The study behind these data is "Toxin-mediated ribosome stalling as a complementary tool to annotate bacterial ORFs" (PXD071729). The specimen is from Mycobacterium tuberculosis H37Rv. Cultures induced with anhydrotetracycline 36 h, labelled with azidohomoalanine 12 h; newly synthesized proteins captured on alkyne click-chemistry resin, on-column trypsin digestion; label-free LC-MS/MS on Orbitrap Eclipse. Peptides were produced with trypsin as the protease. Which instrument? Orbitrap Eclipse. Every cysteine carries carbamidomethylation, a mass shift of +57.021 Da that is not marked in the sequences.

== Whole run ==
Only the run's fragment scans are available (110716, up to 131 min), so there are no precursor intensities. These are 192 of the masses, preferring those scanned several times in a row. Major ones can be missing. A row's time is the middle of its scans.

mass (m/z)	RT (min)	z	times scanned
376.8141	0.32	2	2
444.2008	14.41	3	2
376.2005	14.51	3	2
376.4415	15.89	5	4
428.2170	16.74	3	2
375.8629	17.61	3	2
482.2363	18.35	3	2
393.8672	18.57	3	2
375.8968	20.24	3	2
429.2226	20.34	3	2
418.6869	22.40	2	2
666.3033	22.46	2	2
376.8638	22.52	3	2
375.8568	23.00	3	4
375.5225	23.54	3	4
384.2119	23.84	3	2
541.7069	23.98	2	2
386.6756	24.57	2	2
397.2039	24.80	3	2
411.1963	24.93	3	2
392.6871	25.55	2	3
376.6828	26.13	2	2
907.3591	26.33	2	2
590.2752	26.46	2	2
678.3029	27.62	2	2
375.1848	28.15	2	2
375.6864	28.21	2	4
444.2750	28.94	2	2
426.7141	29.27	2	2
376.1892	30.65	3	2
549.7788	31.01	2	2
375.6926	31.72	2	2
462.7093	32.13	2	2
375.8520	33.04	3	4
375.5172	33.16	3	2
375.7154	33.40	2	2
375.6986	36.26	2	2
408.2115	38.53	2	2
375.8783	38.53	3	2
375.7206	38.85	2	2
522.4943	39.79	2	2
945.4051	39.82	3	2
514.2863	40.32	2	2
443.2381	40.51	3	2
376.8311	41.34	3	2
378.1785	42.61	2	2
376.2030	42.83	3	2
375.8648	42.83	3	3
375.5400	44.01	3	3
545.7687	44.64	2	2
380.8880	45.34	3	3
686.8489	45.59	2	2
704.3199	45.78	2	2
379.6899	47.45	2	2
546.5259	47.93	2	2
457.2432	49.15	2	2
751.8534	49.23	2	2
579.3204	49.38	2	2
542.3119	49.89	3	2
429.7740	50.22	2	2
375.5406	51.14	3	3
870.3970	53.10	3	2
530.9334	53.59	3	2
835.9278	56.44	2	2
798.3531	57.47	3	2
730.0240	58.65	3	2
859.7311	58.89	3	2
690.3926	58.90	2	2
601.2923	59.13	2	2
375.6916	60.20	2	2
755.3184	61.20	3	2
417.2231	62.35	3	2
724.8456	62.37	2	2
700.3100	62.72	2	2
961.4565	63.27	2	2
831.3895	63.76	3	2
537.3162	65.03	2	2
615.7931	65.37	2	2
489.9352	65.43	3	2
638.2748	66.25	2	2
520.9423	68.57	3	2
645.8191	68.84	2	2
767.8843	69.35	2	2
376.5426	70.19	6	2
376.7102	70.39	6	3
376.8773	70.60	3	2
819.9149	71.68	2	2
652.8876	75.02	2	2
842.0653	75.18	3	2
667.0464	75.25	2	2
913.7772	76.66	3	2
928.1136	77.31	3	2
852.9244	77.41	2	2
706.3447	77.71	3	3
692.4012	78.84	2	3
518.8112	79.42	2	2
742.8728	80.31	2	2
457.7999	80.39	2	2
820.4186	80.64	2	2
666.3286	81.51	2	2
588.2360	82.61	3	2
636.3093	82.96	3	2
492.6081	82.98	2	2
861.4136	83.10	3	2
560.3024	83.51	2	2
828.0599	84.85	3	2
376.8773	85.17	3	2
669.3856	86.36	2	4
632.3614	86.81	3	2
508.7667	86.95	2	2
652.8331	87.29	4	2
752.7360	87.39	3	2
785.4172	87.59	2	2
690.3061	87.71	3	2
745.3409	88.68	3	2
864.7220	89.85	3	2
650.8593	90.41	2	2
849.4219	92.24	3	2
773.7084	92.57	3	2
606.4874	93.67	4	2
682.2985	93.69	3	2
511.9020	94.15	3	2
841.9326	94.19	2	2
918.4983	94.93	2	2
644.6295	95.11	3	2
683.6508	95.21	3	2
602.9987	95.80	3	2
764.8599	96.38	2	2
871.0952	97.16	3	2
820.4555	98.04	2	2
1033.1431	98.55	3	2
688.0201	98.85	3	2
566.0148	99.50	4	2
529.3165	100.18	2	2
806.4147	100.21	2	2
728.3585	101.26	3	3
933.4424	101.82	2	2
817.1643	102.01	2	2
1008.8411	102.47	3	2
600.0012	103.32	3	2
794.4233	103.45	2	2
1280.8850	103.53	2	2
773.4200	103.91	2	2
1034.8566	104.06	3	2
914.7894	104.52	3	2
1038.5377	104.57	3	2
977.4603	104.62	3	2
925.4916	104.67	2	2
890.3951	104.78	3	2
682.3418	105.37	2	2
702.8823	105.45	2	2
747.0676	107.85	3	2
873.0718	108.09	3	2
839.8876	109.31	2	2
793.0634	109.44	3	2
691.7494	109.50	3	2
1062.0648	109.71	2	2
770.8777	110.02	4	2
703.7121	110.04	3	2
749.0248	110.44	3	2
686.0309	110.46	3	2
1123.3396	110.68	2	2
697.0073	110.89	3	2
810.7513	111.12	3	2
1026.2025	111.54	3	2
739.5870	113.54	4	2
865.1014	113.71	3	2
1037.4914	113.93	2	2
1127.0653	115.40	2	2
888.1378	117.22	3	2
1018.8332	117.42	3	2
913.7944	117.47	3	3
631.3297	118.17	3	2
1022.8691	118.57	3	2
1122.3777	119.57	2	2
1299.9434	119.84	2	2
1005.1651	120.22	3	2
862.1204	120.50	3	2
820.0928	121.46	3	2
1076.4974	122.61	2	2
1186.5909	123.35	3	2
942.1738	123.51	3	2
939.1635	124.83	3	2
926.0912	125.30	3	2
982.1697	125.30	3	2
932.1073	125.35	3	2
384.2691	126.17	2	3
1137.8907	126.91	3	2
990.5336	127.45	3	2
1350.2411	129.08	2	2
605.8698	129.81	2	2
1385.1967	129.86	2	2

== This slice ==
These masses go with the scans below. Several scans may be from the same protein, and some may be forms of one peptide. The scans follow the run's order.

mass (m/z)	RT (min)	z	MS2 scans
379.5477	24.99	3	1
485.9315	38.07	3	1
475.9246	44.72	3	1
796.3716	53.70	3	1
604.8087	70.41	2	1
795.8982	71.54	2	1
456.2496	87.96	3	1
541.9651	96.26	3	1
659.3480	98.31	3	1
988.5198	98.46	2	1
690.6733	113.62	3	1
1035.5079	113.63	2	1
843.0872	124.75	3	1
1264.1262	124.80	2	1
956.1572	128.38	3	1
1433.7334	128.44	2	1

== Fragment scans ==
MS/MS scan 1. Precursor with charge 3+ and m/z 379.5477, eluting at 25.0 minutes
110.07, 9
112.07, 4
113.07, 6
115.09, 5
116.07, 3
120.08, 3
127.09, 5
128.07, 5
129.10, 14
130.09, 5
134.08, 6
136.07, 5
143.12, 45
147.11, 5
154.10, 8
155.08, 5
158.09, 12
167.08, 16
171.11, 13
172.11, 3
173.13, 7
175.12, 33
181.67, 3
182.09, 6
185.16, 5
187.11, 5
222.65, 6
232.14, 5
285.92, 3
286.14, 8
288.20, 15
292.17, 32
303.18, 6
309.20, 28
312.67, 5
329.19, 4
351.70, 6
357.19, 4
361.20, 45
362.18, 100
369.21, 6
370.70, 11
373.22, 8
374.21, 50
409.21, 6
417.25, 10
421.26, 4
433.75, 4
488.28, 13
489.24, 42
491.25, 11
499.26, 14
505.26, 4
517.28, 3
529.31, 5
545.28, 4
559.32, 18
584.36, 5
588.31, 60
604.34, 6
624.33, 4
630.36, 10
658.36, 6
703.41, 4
Labelled peaks: 175.12 -> y1 +R; 288.20 -> y2 +I; 222.65 -> y3(2+) +R; 559.32 -> y4 +D; 433.75 -> y7(2+) +AVH; 158.09 -> y1-NH3; 182.09 -> b2-H2O; 172.11 -> a2; 110.07 -> H immonium
Shortlist:
1) QAAAVHDRIR [0.75]
2) VATRRYSGAR [0.05]
Another sequence also explains some of the peaks.
Source protein: Uncharacterized protein Rv0959 (Rv0959, P9WKN1) (or a close relative), if the peptide is right

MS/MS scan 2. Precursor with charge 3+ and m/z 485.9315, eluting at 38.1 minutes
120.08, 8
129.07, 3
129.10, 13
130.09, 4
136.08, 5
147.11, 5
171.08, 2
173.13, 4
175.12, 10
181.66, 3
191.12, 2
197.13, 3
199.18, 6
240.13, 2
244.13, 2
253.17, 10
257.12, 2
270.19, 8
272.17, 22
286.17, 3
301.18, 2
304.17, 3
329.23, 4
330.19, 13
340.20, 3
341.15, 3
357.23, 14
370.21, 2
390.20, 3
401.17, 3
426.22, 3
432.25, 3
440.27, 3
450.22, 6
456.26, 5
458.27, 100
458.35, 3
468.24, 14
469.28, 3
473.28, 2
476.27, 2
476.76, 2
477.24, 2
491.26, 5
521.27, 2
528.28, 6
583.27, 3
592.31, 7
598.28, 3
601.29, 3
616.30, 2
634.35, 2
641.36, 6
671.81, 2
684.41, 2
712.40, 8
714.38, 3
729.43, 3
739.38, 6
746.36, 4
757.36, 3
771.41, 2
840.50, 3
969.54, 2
Labelled peaks: 147.11 -> y1 +K; 390.20 -> y4 +GGE; 244.13 -> y5(2+) +P; 616.30 -> y6 +E; 528.28 -> b4; 641.36 -> b5 +L; 712.40 -> b6 +A; 840.50 -> b7 +K; 969.54 -> b8 +E; 129.10 -> y1-H2O; 130.09 -> y1-NH3; 598.28 -> y6-H2O; 191.12 -> b3-H2O(2+); 476.27 -> b8-H2O(2+); 476.76 -> b8-NH3(2+); 684.41 -> a6
Shortlist:
1) ERLELAKEPGGEK [0.90]
Source protein: Biotin-dependent long chain acyl-coenzyme A carboxylase beta4 subunit (accD4, O53578)
Probable second peptide in the scan: GAQLVDDPR, charge 2, m/z 485.75; its peaks: 129.07 -> b2; 175.12 -> y1; 257.12 -> b3; 272.17 -> y2; 370.21 -> b4; 601.29 -> y5; 714.38 -> y6

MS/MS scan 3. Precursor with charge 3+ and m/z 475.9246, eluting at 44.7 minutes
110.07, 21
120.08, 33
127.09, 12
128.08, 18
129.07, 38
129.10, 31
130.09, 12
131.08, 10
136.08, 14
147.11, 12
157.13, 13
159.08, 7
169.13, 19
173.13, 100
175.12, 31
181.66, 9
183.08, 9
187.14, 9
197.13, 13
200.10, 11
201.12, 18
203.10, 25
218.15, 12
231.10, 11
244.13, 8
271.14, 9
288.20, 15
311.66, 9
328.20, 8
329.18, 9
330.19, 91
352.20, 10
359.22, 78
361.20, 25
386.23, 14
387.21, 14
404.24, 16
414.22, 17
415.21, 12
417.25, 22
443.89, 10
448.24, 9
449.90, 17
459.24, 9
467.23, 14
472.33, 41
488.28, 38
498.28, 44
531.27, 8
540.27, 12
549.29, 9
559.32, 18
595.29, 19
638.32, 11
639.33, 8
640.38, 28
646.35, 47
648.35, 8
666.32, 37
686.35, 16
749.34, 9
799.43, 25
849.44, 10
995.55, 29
Labelled peaks: 147.11 -> y1 +K; 448.24 -> y4 +TAE; 549.29 -> y5 +T; 686.35 -> y6 +H; 799.43 -> y7 +L; 995.55 -> y9 +PV; 498.28 -> y9(2+); 201.12 -> b2 +TV; 129.10 -> y1-H2O; 130.09 -> y1-NH3; 329.18 -> y3-H2O; 531.27 -> y5-H2O; 173.13 -> a2; 110.07 -> H immonium
Shortlist:
1) TVTEPVLHTTAEK [0.95]
Source protein: Biotin-dependent long chain acyl-coenzyme A carboxylase beta4 subunit (accD4, O53578)
Probable second peptide in the scan: TLHDQALSAAAQAK, charge 3, m/z 475.59; its peaks: 218.15 -> y2; 352.20 -> b3; 417.25 -> y4; 467.23 -> b4; 488.28 -> y5; 559.32 -> y6; 595.29 -> b5; 646.35 -> y7; 666.32 -> b6

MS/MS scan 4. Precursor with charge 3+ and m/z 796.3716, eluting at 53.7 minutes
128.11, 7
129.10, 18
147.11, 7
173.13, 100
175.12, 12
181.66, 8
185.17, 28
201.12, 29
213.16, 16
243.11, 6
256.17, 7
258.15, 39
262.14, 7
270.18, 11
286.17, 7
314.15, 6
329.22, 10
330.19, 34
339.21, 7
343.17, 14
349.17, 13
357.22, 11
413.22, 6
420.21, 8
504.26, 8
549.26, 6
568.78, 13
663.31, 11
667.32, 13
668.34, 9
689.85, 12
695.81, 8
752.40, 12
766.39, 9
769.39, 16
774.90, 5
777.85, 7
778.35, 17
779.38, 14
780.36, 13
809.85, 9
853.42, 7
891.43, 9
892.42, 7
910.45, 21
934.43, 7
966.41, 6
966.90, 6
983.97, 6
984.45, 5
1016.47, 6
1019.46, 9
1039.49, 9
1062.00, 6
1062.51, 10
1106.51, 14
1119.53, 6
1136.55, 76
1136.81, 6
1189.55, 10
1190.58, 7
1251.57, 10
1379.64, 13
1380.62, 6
Labelled peaks: 147.11 -> y1 +K; 262.14 -> y2 +D; 349.17 -> y3 +S; 420.21 -> y4 +A; 549.26 -> y5 +E; 663.31 -> y6 +N; 891.43 -> y8 +ID; 1019.46 -> y10 +GA; 1106.51 -> y11 +S; 695.81 -> y13(2+) +HM[Oxidation]; 809.85 -> y15(2+) +PM; 966.41 -> y18(2+) +ANQ; 201.12 -> b2 +TV; 258.15 -> b3 +G; 357.22 -> b4 +V; 984.45 -> b19(2+); 129.10 -> y1-H2O; 1189.55 -> y12-CH4SO; 777.85 -> y15-CH4SO(2+); 339.21 -> b4-H2O; 752.40 -> b8-NH3; 173.13 -> a2; 329.22 -> a4; 256.17 -> VGV internal; 270.18 -> VVA internal; 314.15 -> ANQ internal; 343.17 -> IDN internal; 413.22 -> VANQ internal
Shortlist:
1) TVGVVANQPMHM[Oxidation]SGAIDNEASDK [0.90]
2) TVGVVANQPM[Oxidation]HMSGAIDNEASDK [0.10]
Too few site-determining ions to place the modification firmly.
Source protein: Biotin-dependent long chain acyl-coenzyme A carboxylase beta4 subunit (accD4, O53578)

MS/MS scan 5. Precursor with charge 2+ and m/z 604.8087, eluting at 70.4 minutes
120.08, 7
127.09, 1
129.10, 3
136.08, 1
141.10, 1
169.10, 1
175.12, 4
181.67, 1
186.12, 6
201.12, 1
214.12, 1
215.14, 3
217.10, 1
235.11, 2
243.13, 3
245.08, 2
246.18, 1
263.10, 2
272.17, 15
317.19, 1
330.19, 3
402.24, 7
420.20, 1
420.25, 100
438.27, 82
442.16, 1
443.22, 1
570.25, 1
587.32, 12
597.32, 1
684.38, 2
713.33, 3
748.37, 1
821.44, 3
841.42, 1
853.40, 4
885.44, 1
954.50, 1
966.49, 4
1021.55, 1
Labelled peaks: 175.12 -> y1 +R; 853.40 -> y7; 966.49 -> y8 +I; 243.13 -> b2 +IE; 215.14 -> a2; 136.08 -> Y immonium
Shortlist:
1) IEIGCYQGLR [0.90]
Source protein: Small ribosomal subunit protein uS13 (rpsM, P9WH61)

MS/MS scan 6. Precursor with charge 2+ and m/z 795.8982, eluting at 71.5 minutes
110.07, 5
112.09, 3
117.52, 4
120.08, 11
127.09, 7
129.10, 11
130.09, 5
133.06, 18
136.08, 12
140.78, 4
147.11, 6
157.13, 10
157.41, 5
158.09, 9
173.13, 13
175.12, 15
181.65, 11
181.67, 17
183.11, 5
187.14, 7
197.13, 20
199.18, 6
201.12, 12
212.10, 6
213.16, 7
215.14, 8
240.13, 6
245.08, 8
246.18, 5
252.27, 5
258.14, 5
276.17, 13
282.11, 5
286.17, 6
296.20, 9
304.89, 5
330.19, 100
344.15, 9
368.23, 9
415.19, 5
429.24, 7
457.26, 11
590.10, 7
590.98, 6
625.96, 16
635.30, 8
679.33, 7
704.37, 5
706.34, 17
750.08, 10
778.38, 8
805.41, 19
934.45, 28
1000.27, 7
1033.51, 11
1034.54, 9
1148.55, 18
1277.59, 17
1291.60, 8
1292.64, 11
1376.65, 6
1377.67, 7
Labelled peaks: 175.12 -> y1 +R; 276.17 -> y2 +T; 635.30 -> y5 +ETE; 706.34 -> y6 +A; 805.41 -> y7 +V; 934.45 -> y8 +E; 1033.51 -> y9 +V; 1148.55 -> y10 +D; 1277.59 -> y11 +E; 1376.65 -> y12 +V; 215.14 -> b2 +IT; 158.09 -> y1-NH3; 197.13 -> b2-H2O; 296.20 -> b3-H2O; 187.14 -> a2; 344.15 -> VED internal; 112.09 -> R-NH3 immonium
Shortlist:
1) ITVEDVEVAETETR [0.99]
Source protein: Uncharacterized protein Rv0959 (Rv0959, P9WKN1) (or a close relative)

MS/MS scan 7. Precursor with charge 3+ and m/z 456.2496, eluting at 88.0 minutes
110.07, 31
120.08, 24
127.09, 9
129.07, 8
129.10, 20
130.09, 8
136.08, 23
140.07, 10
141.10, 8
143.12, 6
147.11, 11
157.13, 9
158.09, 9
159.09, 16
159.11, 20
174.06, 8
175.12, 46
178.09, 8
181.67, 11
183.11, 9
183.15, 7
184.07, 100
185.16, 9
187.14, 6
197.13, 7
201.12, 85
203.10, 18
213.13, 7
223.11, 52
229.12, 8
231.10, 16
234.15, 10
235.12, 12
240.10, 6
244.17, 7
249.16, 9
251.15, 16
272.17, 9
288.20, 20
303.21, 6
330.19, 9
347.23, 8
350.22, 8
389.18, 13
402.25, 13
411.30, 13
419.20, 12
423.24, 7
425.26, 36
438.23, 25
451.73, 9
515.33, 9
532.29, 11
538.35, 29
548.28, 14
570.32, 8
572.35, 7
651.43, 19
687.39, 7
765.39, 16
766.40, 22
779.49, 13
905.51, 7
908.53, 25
Labelled peaks: 175.12 -> y1 +R; 288.20 -> y2 +L; 425.26 -> y3 +H; 213.13 -> y3(2+); 538.35 -> y4 +I; 651.43 -> y5 +L; 779.49 -> y6 +Q; 908.53 -> y7 +E; 229.12 -> b2 +DL; 158.09 -> y1-NH3; 201.12 -> a2; 110.07 -> H immonium
Shortlist:
1) DLTEEQLIHLR [0.99]
Source protein: Small ribosomal subunit protein uS13 (rpsM, P9WH61)

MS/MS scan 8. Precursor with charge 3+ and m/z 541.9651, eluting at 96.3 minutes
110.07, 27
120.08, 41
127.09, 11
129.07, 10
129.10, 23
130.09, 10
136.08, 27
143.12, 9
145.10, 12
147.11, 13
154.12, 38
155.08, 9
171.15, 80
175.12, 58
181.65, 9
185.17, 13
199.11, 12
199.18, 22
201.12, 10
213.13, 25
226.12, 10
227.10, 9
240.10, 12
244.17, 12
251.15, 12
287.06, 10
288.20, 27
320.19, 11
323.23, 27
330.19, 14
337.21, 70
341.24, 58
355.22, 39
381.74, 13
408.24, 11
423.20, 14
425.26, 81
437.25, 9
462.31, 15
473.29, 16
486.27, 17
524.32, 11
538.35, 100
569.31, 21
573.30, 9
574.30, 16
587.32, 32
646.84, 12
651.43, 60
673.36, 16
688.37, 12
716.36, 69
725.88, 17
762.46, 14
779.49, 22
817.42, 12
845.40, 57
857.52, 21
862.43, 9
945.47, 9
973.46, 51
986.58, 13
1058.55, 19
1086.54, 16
Compared with scan 7, the neutral mass is about 257.15 Da heavier. Recurring here: scan 7's y1, y2, y3, y3(2+), y4, y5 and y6. Moved by the same mass: scan 7's b2 to 486.27 (b4 here).
Labelled peaks: 175.12 -> y1 +R; 288.20 -> y2 +L; 425.26 -> y3 +H; 213.13 -> y3(2+); 538.35 -> y4 +I; 651.43 -> y5 +L; 779.49 -> y6 +Q; 486.27 -> b4; 587.32 -> b5 +T; 716.36 -> b6 +E; 845.40 -> b7 +E; 423.20 -> b7(2+); 973.46 -> b8 +Q; 1086.54 -> b9 +L; 408.24 -> y3-NH3; 762.46 -> y6-NH3; 381.74 -> y6-NH3(2+); 569.31 -> b5-H2O; 688.37 -> a6; 945.47 -> a8; 1058.55 -> a9; 251.15 -> IH internal; 110.07 -> H immonium
Shortlist:
1) TRDLTEEQLIHLR [0.99]
Source protein: Small ribosomal subunit protein uS13 (rpsM, P9WH61)

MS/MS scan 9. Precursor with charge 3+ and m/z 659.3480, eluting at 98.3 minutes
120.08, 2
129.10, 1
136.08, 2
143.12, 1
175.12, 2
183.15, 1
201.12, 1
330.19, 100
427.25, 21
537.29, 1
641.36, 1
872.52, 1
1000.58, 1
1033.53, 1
Labelled peaks: 175.12 -> y1 +R; 872.52 -> y8; 1000.58 -> y9 +Q; 136.08 -> Y immonium
Shortlist:
1) CAGGAVYSPIQTDLVVAVR [0.60]
Source protein: Biotin-dependent long chain acyl-coenzyme A carboxylase beta4 subunit (accD4, O53578), if the peptide is right

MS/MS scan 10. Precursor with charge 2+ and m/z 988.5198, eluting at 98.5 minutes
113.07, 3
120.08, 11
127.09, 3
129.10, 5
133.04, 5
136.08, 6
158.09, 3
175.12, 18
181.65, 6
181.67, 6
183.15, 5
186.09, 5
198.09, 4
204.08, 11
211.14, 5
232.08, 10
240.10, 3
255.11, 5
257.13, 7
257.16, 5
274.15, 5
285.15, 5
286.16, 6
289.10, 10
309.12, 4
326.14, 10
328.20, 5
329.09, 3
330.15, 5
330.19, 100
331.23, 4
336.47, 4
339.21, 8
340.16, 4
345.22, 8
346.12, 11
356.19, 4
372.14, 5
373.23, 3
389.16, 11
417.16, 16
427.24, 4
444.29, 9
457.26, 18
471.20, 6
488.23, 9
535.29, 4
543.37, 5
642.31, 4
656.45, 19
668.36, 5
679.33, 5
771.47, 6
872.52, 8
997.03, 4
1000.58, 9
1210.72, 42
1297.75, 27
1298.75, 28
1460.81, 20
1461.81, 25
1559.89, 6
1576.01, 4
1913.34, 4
Labelled peaks: 175.12 -> y1 +R; 345.22 -> y3 +AV; 444.29 -> y4 +V; 543.37 -> y5 +V; 656.45 -> y6 +L; 771.47 -> y7 +D; 872.52 -> y8 +T; 1000.58 -> y9 +Q; 1210.72 -> y11 +PI; 1297.75 -> y12 +S; 1460.81 -> y13 +Y; 1559.89 -> y14 +V; 232.08 -> b2 +CA; 289.10 -> b3 +G; 346.12 -> b4 +G; 417.16 -> b5 +A; 158.09 -> y1-NH3; 257.16 -> y2-NH3; 328.20 -> y3-NH3; 133.04 -> a1; 204.08 -> a2; 389.16 -> a5; 183.15 -> PI-CO internal; 186.09 -> AGG internal; 211.14 -> PI internal; 257.13 -> AGGA internal; 285.15 -> GGAV internal; 668.36 -> PIQTDL internal; 136.08 -> Y immonium; 1298.75 -> y12+i; 1461.81 -> y13+i
Shortlist:
1) CAGGAVYSPIQTDLVVAVR [0.99]
Source protein: Biotin-dependent long chain acyl-coenzyme A carboxylase beta4 subunit (accD4, O53578)

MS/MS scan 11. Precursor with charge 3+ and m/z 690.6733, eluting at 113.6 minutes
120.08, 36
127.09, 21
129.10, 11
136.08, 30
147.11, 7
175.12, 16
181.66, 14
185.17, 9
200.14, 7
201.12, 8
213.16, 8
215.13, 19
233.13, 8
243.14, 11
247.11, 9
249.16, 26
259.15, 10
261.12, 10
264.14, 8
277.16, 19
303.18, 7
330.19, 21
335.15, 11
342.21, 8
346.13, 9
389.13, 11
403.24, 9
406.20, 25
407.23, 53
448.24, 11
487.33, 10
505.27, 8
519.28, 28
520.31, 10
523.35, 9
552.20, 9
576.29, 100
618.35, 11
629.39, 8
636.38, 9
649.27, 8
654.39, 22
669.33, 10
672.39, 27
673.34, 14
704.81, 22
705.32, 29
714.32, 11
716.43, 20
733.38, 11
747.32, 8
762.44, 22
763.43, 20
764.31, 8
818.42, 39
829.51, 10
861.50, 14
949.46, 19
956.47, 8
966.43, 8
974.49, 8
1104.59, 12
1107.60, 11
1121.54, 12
Labelled peaks: 175.12 -> y1 +R; 335.15 -> y2 +C; 448.24 -> y3 +L; 576.29 -> y5 +GA; 818.42 -> y7 +EI; 949.46 -> y8 +M; 669.33 -> y12(2+); 277.16 -> b2 +IY; 406.20 -> b3 +E; 519.28 -> b4 +L; 618.35 -> b5 +V; 733.38 -> b6 +D; 974.49 -> b9 +PGS; 1121.54 -> b10 +F; 956.47 -> b9-H2O; 249.16 -> a2; 185.17 -> LV-CO internal; 213.16 -> LV internal; 243.14 -> EL internal; 342.21 -> ELV internal; 505.27 -> YELV internal; 649.27 -> PGSFME internal; 120.08 -> F immonium; 136.08 -> Y immonium
Shortlist:
1) IYELVDPGSFMEIGALCR [0.99]
Source protein: Biotin-dependent long chain acyl-coenzyme A carboxylase beta4 subunit (accD4, O53578)

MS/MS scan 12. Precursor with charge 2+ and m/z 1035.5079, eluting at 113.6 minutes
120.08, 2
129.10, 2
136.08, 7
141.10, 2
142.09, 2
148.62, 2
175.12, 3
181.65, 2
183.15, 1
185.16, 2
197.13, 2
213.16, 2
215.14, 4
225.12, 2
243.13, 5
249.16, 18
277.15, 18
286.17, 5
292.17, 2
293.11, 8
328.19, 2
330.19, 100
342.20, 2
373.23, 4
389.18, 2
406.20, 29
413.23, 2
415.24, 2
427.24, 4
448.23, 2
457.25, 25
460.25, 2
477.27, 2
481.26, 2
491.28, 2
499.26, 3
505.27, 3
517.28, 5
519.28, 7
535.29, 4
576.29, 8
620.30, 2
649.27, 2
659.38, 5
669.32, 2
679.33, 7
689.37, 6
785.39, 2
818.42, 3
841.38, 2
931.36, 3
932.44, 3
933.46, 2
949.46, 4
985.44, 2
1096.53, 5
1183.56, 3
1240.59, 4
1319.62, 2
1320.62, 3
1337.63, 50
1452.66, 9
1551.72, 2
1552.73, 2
The same neutral mass as scan 11, in a different charge state and at about the same time. Shared peaks include scan 11's b3, b4, y1, y3, y5, y7, y8 and y12(2+).
Labelled peaks: 175.12 -> y1 +R; 448.23 -> y3 +LC; 576.29 -> y5 +GA; 689.37 -> y6 +I; 818.42 -> y7 +E; 949.46 -> y8 +M; 1096.53 -> y9 +F; 1183.56 -> y10 +S; 1240.59 -> y11 +G; 1337.63 -> y12 +P; 669.32 -> y12(2+); 1452.66 -> y13 +D; 277.15 -> b2 +IY; 406.20 -> b3 +E; 519.28 -> b4 +L; 1319.62 -> y12-H2O; 1320.62 -> y12-NH3; 249.16 -> a2; 185.16 -> LV-CO internal; 213.16 -> LV internal; 215.14 -> EL-CO internal; 225.12 -> EL-H2O internal; 243.13 -> EL internal; 293.11 -> YE internal; 328.19 -> LVD internal; 342.20 -> ELV internal; 389.18 -> PGSF internal; 505.27 -> YELV internal; 649.27 -> PGSFME internal; 120.08 -> F immonium; 136.08 -> Y immonium
Shortlist:
1) IYELVDPGSFMEIGALCR [0.99]
Source protein: Biotin-dependent long chain acyl-coenzyme A carboxylase beta4 subunit (accD4, O53578)

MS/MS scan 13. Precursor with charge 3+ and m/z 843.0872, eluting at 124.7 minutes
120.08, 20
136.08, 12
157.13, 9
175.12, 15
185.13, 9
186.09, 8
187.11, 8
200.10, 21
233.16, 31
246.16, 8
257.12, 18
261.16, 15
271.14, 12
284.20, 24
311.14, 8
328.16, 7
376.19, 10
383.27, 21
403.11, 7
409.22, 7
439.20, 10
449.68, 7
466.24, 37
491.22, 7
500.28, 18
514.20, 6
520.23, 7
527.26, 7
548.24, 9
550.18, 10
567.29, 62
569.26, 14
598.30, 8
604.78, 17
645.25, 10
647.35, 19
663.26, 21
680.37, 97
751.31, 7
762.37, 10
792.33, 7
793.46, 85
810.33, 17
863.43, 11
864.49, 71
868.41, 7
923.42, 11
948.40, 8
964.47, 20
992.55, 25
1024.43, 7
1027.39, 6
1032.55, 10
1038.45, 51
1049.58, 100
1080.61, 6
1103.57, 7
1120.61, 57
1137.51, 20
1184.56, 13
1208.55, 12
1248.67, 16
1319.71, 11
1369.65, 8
Labelled peaks: 175.12 -> y1 +R; 246.16 -> y2 +A; 409.22 -> y3 +Y; 466.24 -> y4 +G; 567.29 -> y5 +T; 680.37 -> y6 +I; 793.46 -> y7 +I; 864.49 -> y8 +A; 992.55 -> y9 +Q; 1049.58 -> y10 +G; 1120.61 -> y11 +A; 1248.67 -> y12 +Q; 1319.71 -> y13 +A; 261.16 -> b2 +IF; 376.19 -> b3 +D; 491.22 -> b4 +D; 548.24 -> b5 +G; 663.26 -> b6 +D; 810.33 -> b7 +F; 923.42 -> b8 +L; 1038.45 -> b9 +D; 1137.51 -> b10 +V; 1208.55 -> b11 +A; 1032.55 -> y10-NH3; 1103.57 -> y11-NH3; 645.25 -> b6-H2O; 792.33 -> b7-H2O; 233.16 -> a2; 157.13 -> AI-CO internal; 185.13 -> AI internal; 186.09 -> GQ internal; 200.10 -> AQ internal; 257.12 -> QAG internal; 271.14 -> AAQ internal; 328.16 -> AQAG internal; 403.11 -> DDGD internal; 120.08 -> F immonium; 136.08 -> Y immonium
Shortlist:
1) IFDDGDFLDVAAQAGQAIITGYAR [0.99]
Source protein: Biotin-dependent long chain acyl-coenzyme A carboxylase beta4 subunit (accD4, O53578)
Probable second peptide in the scan: CFASDVAM[Oxidation]EVTTDAVQLFGGAGYTTDFPVER, charge 4, m/z 843.39; its peaks: 500.28 -> y4; 647.35 -> y5; 751.31 -> b7; 863.43 -> y7; 964.47 -> y8; 1027.39 -> b9; 1184.56 -> y10; 1369.65 -> y13

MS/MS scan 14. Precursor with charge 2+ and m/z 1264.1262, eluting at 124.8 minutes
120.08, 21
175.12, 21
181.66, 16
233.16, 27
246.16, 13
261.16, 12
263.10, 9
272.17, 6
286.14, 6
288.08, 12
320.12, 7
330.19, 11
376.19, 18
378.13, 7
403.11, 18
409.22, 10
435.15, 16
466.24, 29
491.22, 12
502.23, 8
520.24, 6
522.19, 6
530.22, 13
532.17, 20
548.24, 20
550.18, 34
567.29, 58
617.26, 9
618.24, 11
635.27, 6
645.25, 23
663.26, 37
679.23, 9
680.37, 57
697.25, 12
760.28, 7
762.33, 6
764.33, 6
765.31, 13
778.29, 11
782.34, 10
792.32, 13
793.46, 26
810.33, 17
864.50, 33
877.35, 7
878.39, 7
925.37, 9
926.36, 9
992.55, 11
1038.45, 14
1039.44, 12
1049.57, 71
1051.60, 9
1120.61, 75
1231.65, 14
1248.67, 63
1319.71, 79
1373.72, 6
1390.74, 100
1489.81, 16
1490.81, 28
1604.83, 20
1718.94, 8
The same neutral mass as scan 13, at another charge and at about the same time. The peaks in common include scan 13's y6, y7, y8, y9, y10, y11, y12 and y13.
Labelled peaks: 175.12 -> y1 +R; 246.16 -> y2 +A; 409.22 -> y3 +Y; 466.24 -> y4 +G; 567.29 -> y5 +T; 680.37 -> y6 +I; 793.46 -> y7 +I; 864.50 -> y8 +A; 992.55 -> y9 +Q; 1049.57 -> y10 +G; 1120.61 -> y11 +A; 1248.67 -> y12 +Q; 1319.71 -> y13 +A; 1390.74 -> y14 +A; 1489.81 -> y15 +V; 1604.83 -> y16 +D; 261.16 -> b2 +IF; 376.19 -> b3 +D; 491.22 -> b4 +D; 548.24 -> b5 +G; 663.26 -> b6 +D; 810.33 -> b7 +F; 1038.45 -> b9 +LD; 1231.65 -> y12-NH3; 1373.72 -> y14-NH3; 530.22 -> b5-H2O; 645.25 -> b6-H2O; 792.32 -> b7-H2O; 233.16 -> a2; 520.24 -> a5; 635.27 -> a6; 782.34 -> a7; 263.10 -> FD internal; 286.14 -> DVA internal; 288.08 -> DDG internal; 320.12 -> GDF internal; 378.13 -> FDD internal; 403.11 -> DDGD internal; 435.15 -> FDDG internal; 120.08 -> F immonium; 1490.81 -> y15+i
Shortlist:
1) IFDDGDFLDVAAQAGQAIITGYAR [0.99]
Source protein: Biotin-dependent long chain acyl-coenzyme A carboxylase beta4 subunit (accD4, O53578)

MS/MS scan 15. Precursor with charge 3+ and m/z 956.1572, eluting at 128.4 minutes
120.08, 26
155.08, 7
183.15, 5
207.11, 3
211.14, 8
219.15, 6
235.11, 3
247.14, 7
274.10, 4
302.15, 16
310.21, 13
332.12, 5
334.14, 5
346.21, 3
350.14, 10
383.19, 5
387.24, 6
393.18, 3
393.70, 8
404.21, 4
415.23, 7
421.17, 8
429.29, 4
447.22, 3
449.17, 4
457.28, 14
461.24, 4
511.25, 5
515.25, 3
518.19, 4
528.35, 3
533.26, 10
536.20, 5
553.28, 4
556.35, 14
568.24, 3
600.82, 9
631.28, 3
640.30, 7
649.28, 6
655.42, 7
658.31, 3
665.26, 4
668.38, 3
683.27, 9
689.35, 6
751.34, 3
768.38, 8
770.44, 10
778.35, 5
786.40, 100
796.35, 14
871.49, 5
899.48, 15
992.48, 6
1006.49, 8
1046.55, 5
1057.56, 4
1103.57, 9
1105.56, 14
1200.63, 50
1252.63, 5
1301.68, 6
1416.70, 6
Labelled peaks: 404.21 -> y3 +QEK; 533.26 -> y4 +E; 689.35 -> y6 +GV; 786.40 -> y7 +P; 393.70 -> y7(2+); 899.48 -> y8 +L; 1046.55 -> y9 +F; 1103.57 -> y10 +G; 1200.63 -> y11 +P; 600.82 -> y11(2+); 1301.68 -> y12 +T; 1416.70 -> y13 +D; 235.11 -> b2 +FS; 350.14 -> b3 +D; 421.17 -> b4 +A; 568.24 -> b5 +F; 683.27 -> b6 +D; 796.35 -> b7 +I; 1006.49 -> b9 +PL; 1105.56 -> b10 +V; 1252.63 -> b11 +F; 515.25 -> y4-H2O; 332.12 -> b3-H2O; 665.26 -> b6-H2O; 778.35 -> b7-H2O; 207.11 -> a2; 393.18 -> a4; 155.08 -> PG internal; 183.15 -> IP-CO internal; 211.14 -> IP internal; 219.15 -> VF-CO internal; 247.14 -> VF internal; 274.10 -> SDA internal; 302.15 -> PGF internal; 310.21 -> PLV internal; 334.14 -> DAF internal; 346.21 -> VFV internal; 383.19 -> PGVE internal; 415.23 -> PGFL internal; 449.17 -> DAFD internal; 457.28 -> PLVF internal; 461.24 -> FVVD internal; 511.25 -> PGVEQ internal; 556.35 -> PLVFV internal; 640.30 -> PGVEQE internal; 655.42 -> PLVFVV internal; 120.08 -> F immonium
Shortlist:
1) FSDAFDIPLVFVVDTPGFLPGVEQEK [0.99]
Source protein: Biotin-dependent long chain acyl-coenzyme A carboxylase beta4 subunit (accD4, O53578)

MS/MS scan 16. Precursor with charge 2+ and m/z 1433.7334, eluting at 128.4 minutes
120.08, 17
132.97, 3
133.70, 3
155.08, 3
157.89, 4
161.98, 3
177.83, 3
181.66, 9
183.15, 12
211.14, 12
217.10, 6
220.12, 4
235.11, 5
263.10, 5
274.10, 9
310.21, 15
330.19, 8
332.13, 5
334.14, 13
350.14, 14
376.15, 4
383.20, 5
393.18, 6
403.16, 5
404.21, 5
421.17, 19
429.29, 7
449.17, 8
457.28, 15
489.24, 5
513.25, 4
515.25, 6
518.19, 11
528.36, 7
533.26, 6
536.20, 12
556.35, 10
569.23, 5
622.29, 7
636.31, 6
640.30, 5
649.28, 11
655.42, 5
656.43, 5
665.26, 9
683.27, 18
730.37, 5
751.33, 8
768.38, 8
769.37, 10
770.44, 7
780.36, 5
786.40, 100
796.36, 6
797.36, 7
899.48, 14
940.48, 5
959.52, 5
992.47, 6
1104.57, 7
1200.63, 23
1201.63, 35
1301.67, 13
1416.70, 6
The same neutral mass as scan 15, in a different charge state and at about the same time. The peaks in common include that scan's b7, y3, y4, y7, y8, y11, y12 and y13.
Labelled peaks: 404.21 -> y3 +QEK; 533.26 -> y4 +E; 786.40 -> y7 +PGV; 899.48 -> y8 +L; 1200.63 -> y11 +PGF; 1301.67 -> y12 +T; 1416.70 -> y13 +D; 235.11 -> b2 +FS; 350.14 -> b3 +D; 421.17 -> b4 +A; 683.27 -> b6 +FD; 796.36 -> b7 +I; 515.25 -> y4-H2O; 768.38 -> y7-H2O; 769.37 -> y7-NH3; 217.10 -> b2-H2O; 332.13 -> b3-H2O; 403.16 -> b4-H2O; 665.26 -> b6-H2O; 393.18 -> a4; 155.08 -> PG internal; 183.15 -> IP-CO internal; 211.14 -> IP internal; 263.10 -> FD internal; 274.10 -> SDA internal; 310.21 -> PLV internal; 334.14 -> DAF internal; 449.17 -> DAFD internal; 457.28 -> PLVF internal; 556.35 -> PLVFV internal; 640.30 -> PGVEQE internal; 655.42 -> PLVFVV internal; 120.08 -> F immonium
Shortlist:
1) FSDAFDIPLVFVVDTPGFLPGVEQEK [0.90]
Source protein: Biotin-dependent long chain acyl-coenzyme A carboxylase beta4 subunit (accD4, O53578)

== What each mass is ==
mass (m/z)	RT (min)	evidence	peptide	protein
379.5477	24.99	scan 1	QAAAVHDRIR (uncertain)	Rv0959 (or a close relative), if the peptide is right
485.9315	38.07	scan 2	ERLELAKEPGGEK	accD4
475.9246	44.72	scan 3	TVTEPVLHTTAEK	accD4
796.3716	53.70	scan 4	TVGVVANQPMHM[Oxidation]SGAIDNEASDK (site uncertain)	accD4
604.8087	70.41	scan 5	IEIGCYQGLR	rpsM
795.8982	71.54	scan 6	ITVEDVEVAETETR	Rv0959 (or a close relative)
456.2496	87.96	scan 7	DLTEEQLIHLR	rpsM
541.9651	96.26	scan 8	TRDLTEEQLIHLR	rpsM
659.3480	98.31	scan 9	CAGGAVYSPIQTDLVVAVR (uncertain)	accD4, if the peptide is right
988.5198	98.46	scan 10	CAGGAVYSPIQTDLVVAVR	accD4
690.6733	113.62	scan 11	IYELVDPGSFMEIGALCR	accD4
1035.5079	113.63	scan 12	IYELVDPGSFMEIGALCR	accD4
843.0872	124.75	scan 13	IFDDGDFLDVAAQAGQAIITGYAR	accD4
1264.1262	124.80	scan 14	IFDDGDFLDVAAQAGQAIITGYAR	accD4
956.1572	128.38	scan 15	FSDAFDIPLVFVVDTPGFLPGVEQEK	accD4
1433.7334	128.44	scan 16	FSDAFDIPLVFVVDTPGFLPGVEQEK	accD4

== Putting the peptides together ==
- Scans 2, 3, 4, 10, 11, 12, 13, 14, 15 and 16: 7 peptides of Biotin-dependent long chain acyl-coenzyme A carboxylase beta4 subunit (accD4, O53578). These scans cover residues 2-14, 20-32, 49-66, 172-190, 296-319, 324-346 and 353-378 of its 522 residues. Scan 9 may belong here too.
- Scans 5, 7 and 8: 3 peptides of Small ribosomal subunit protein uS13 (rpsM, P9WH61). These scans cover residues 45-57 and 82-91 of its 124 residues.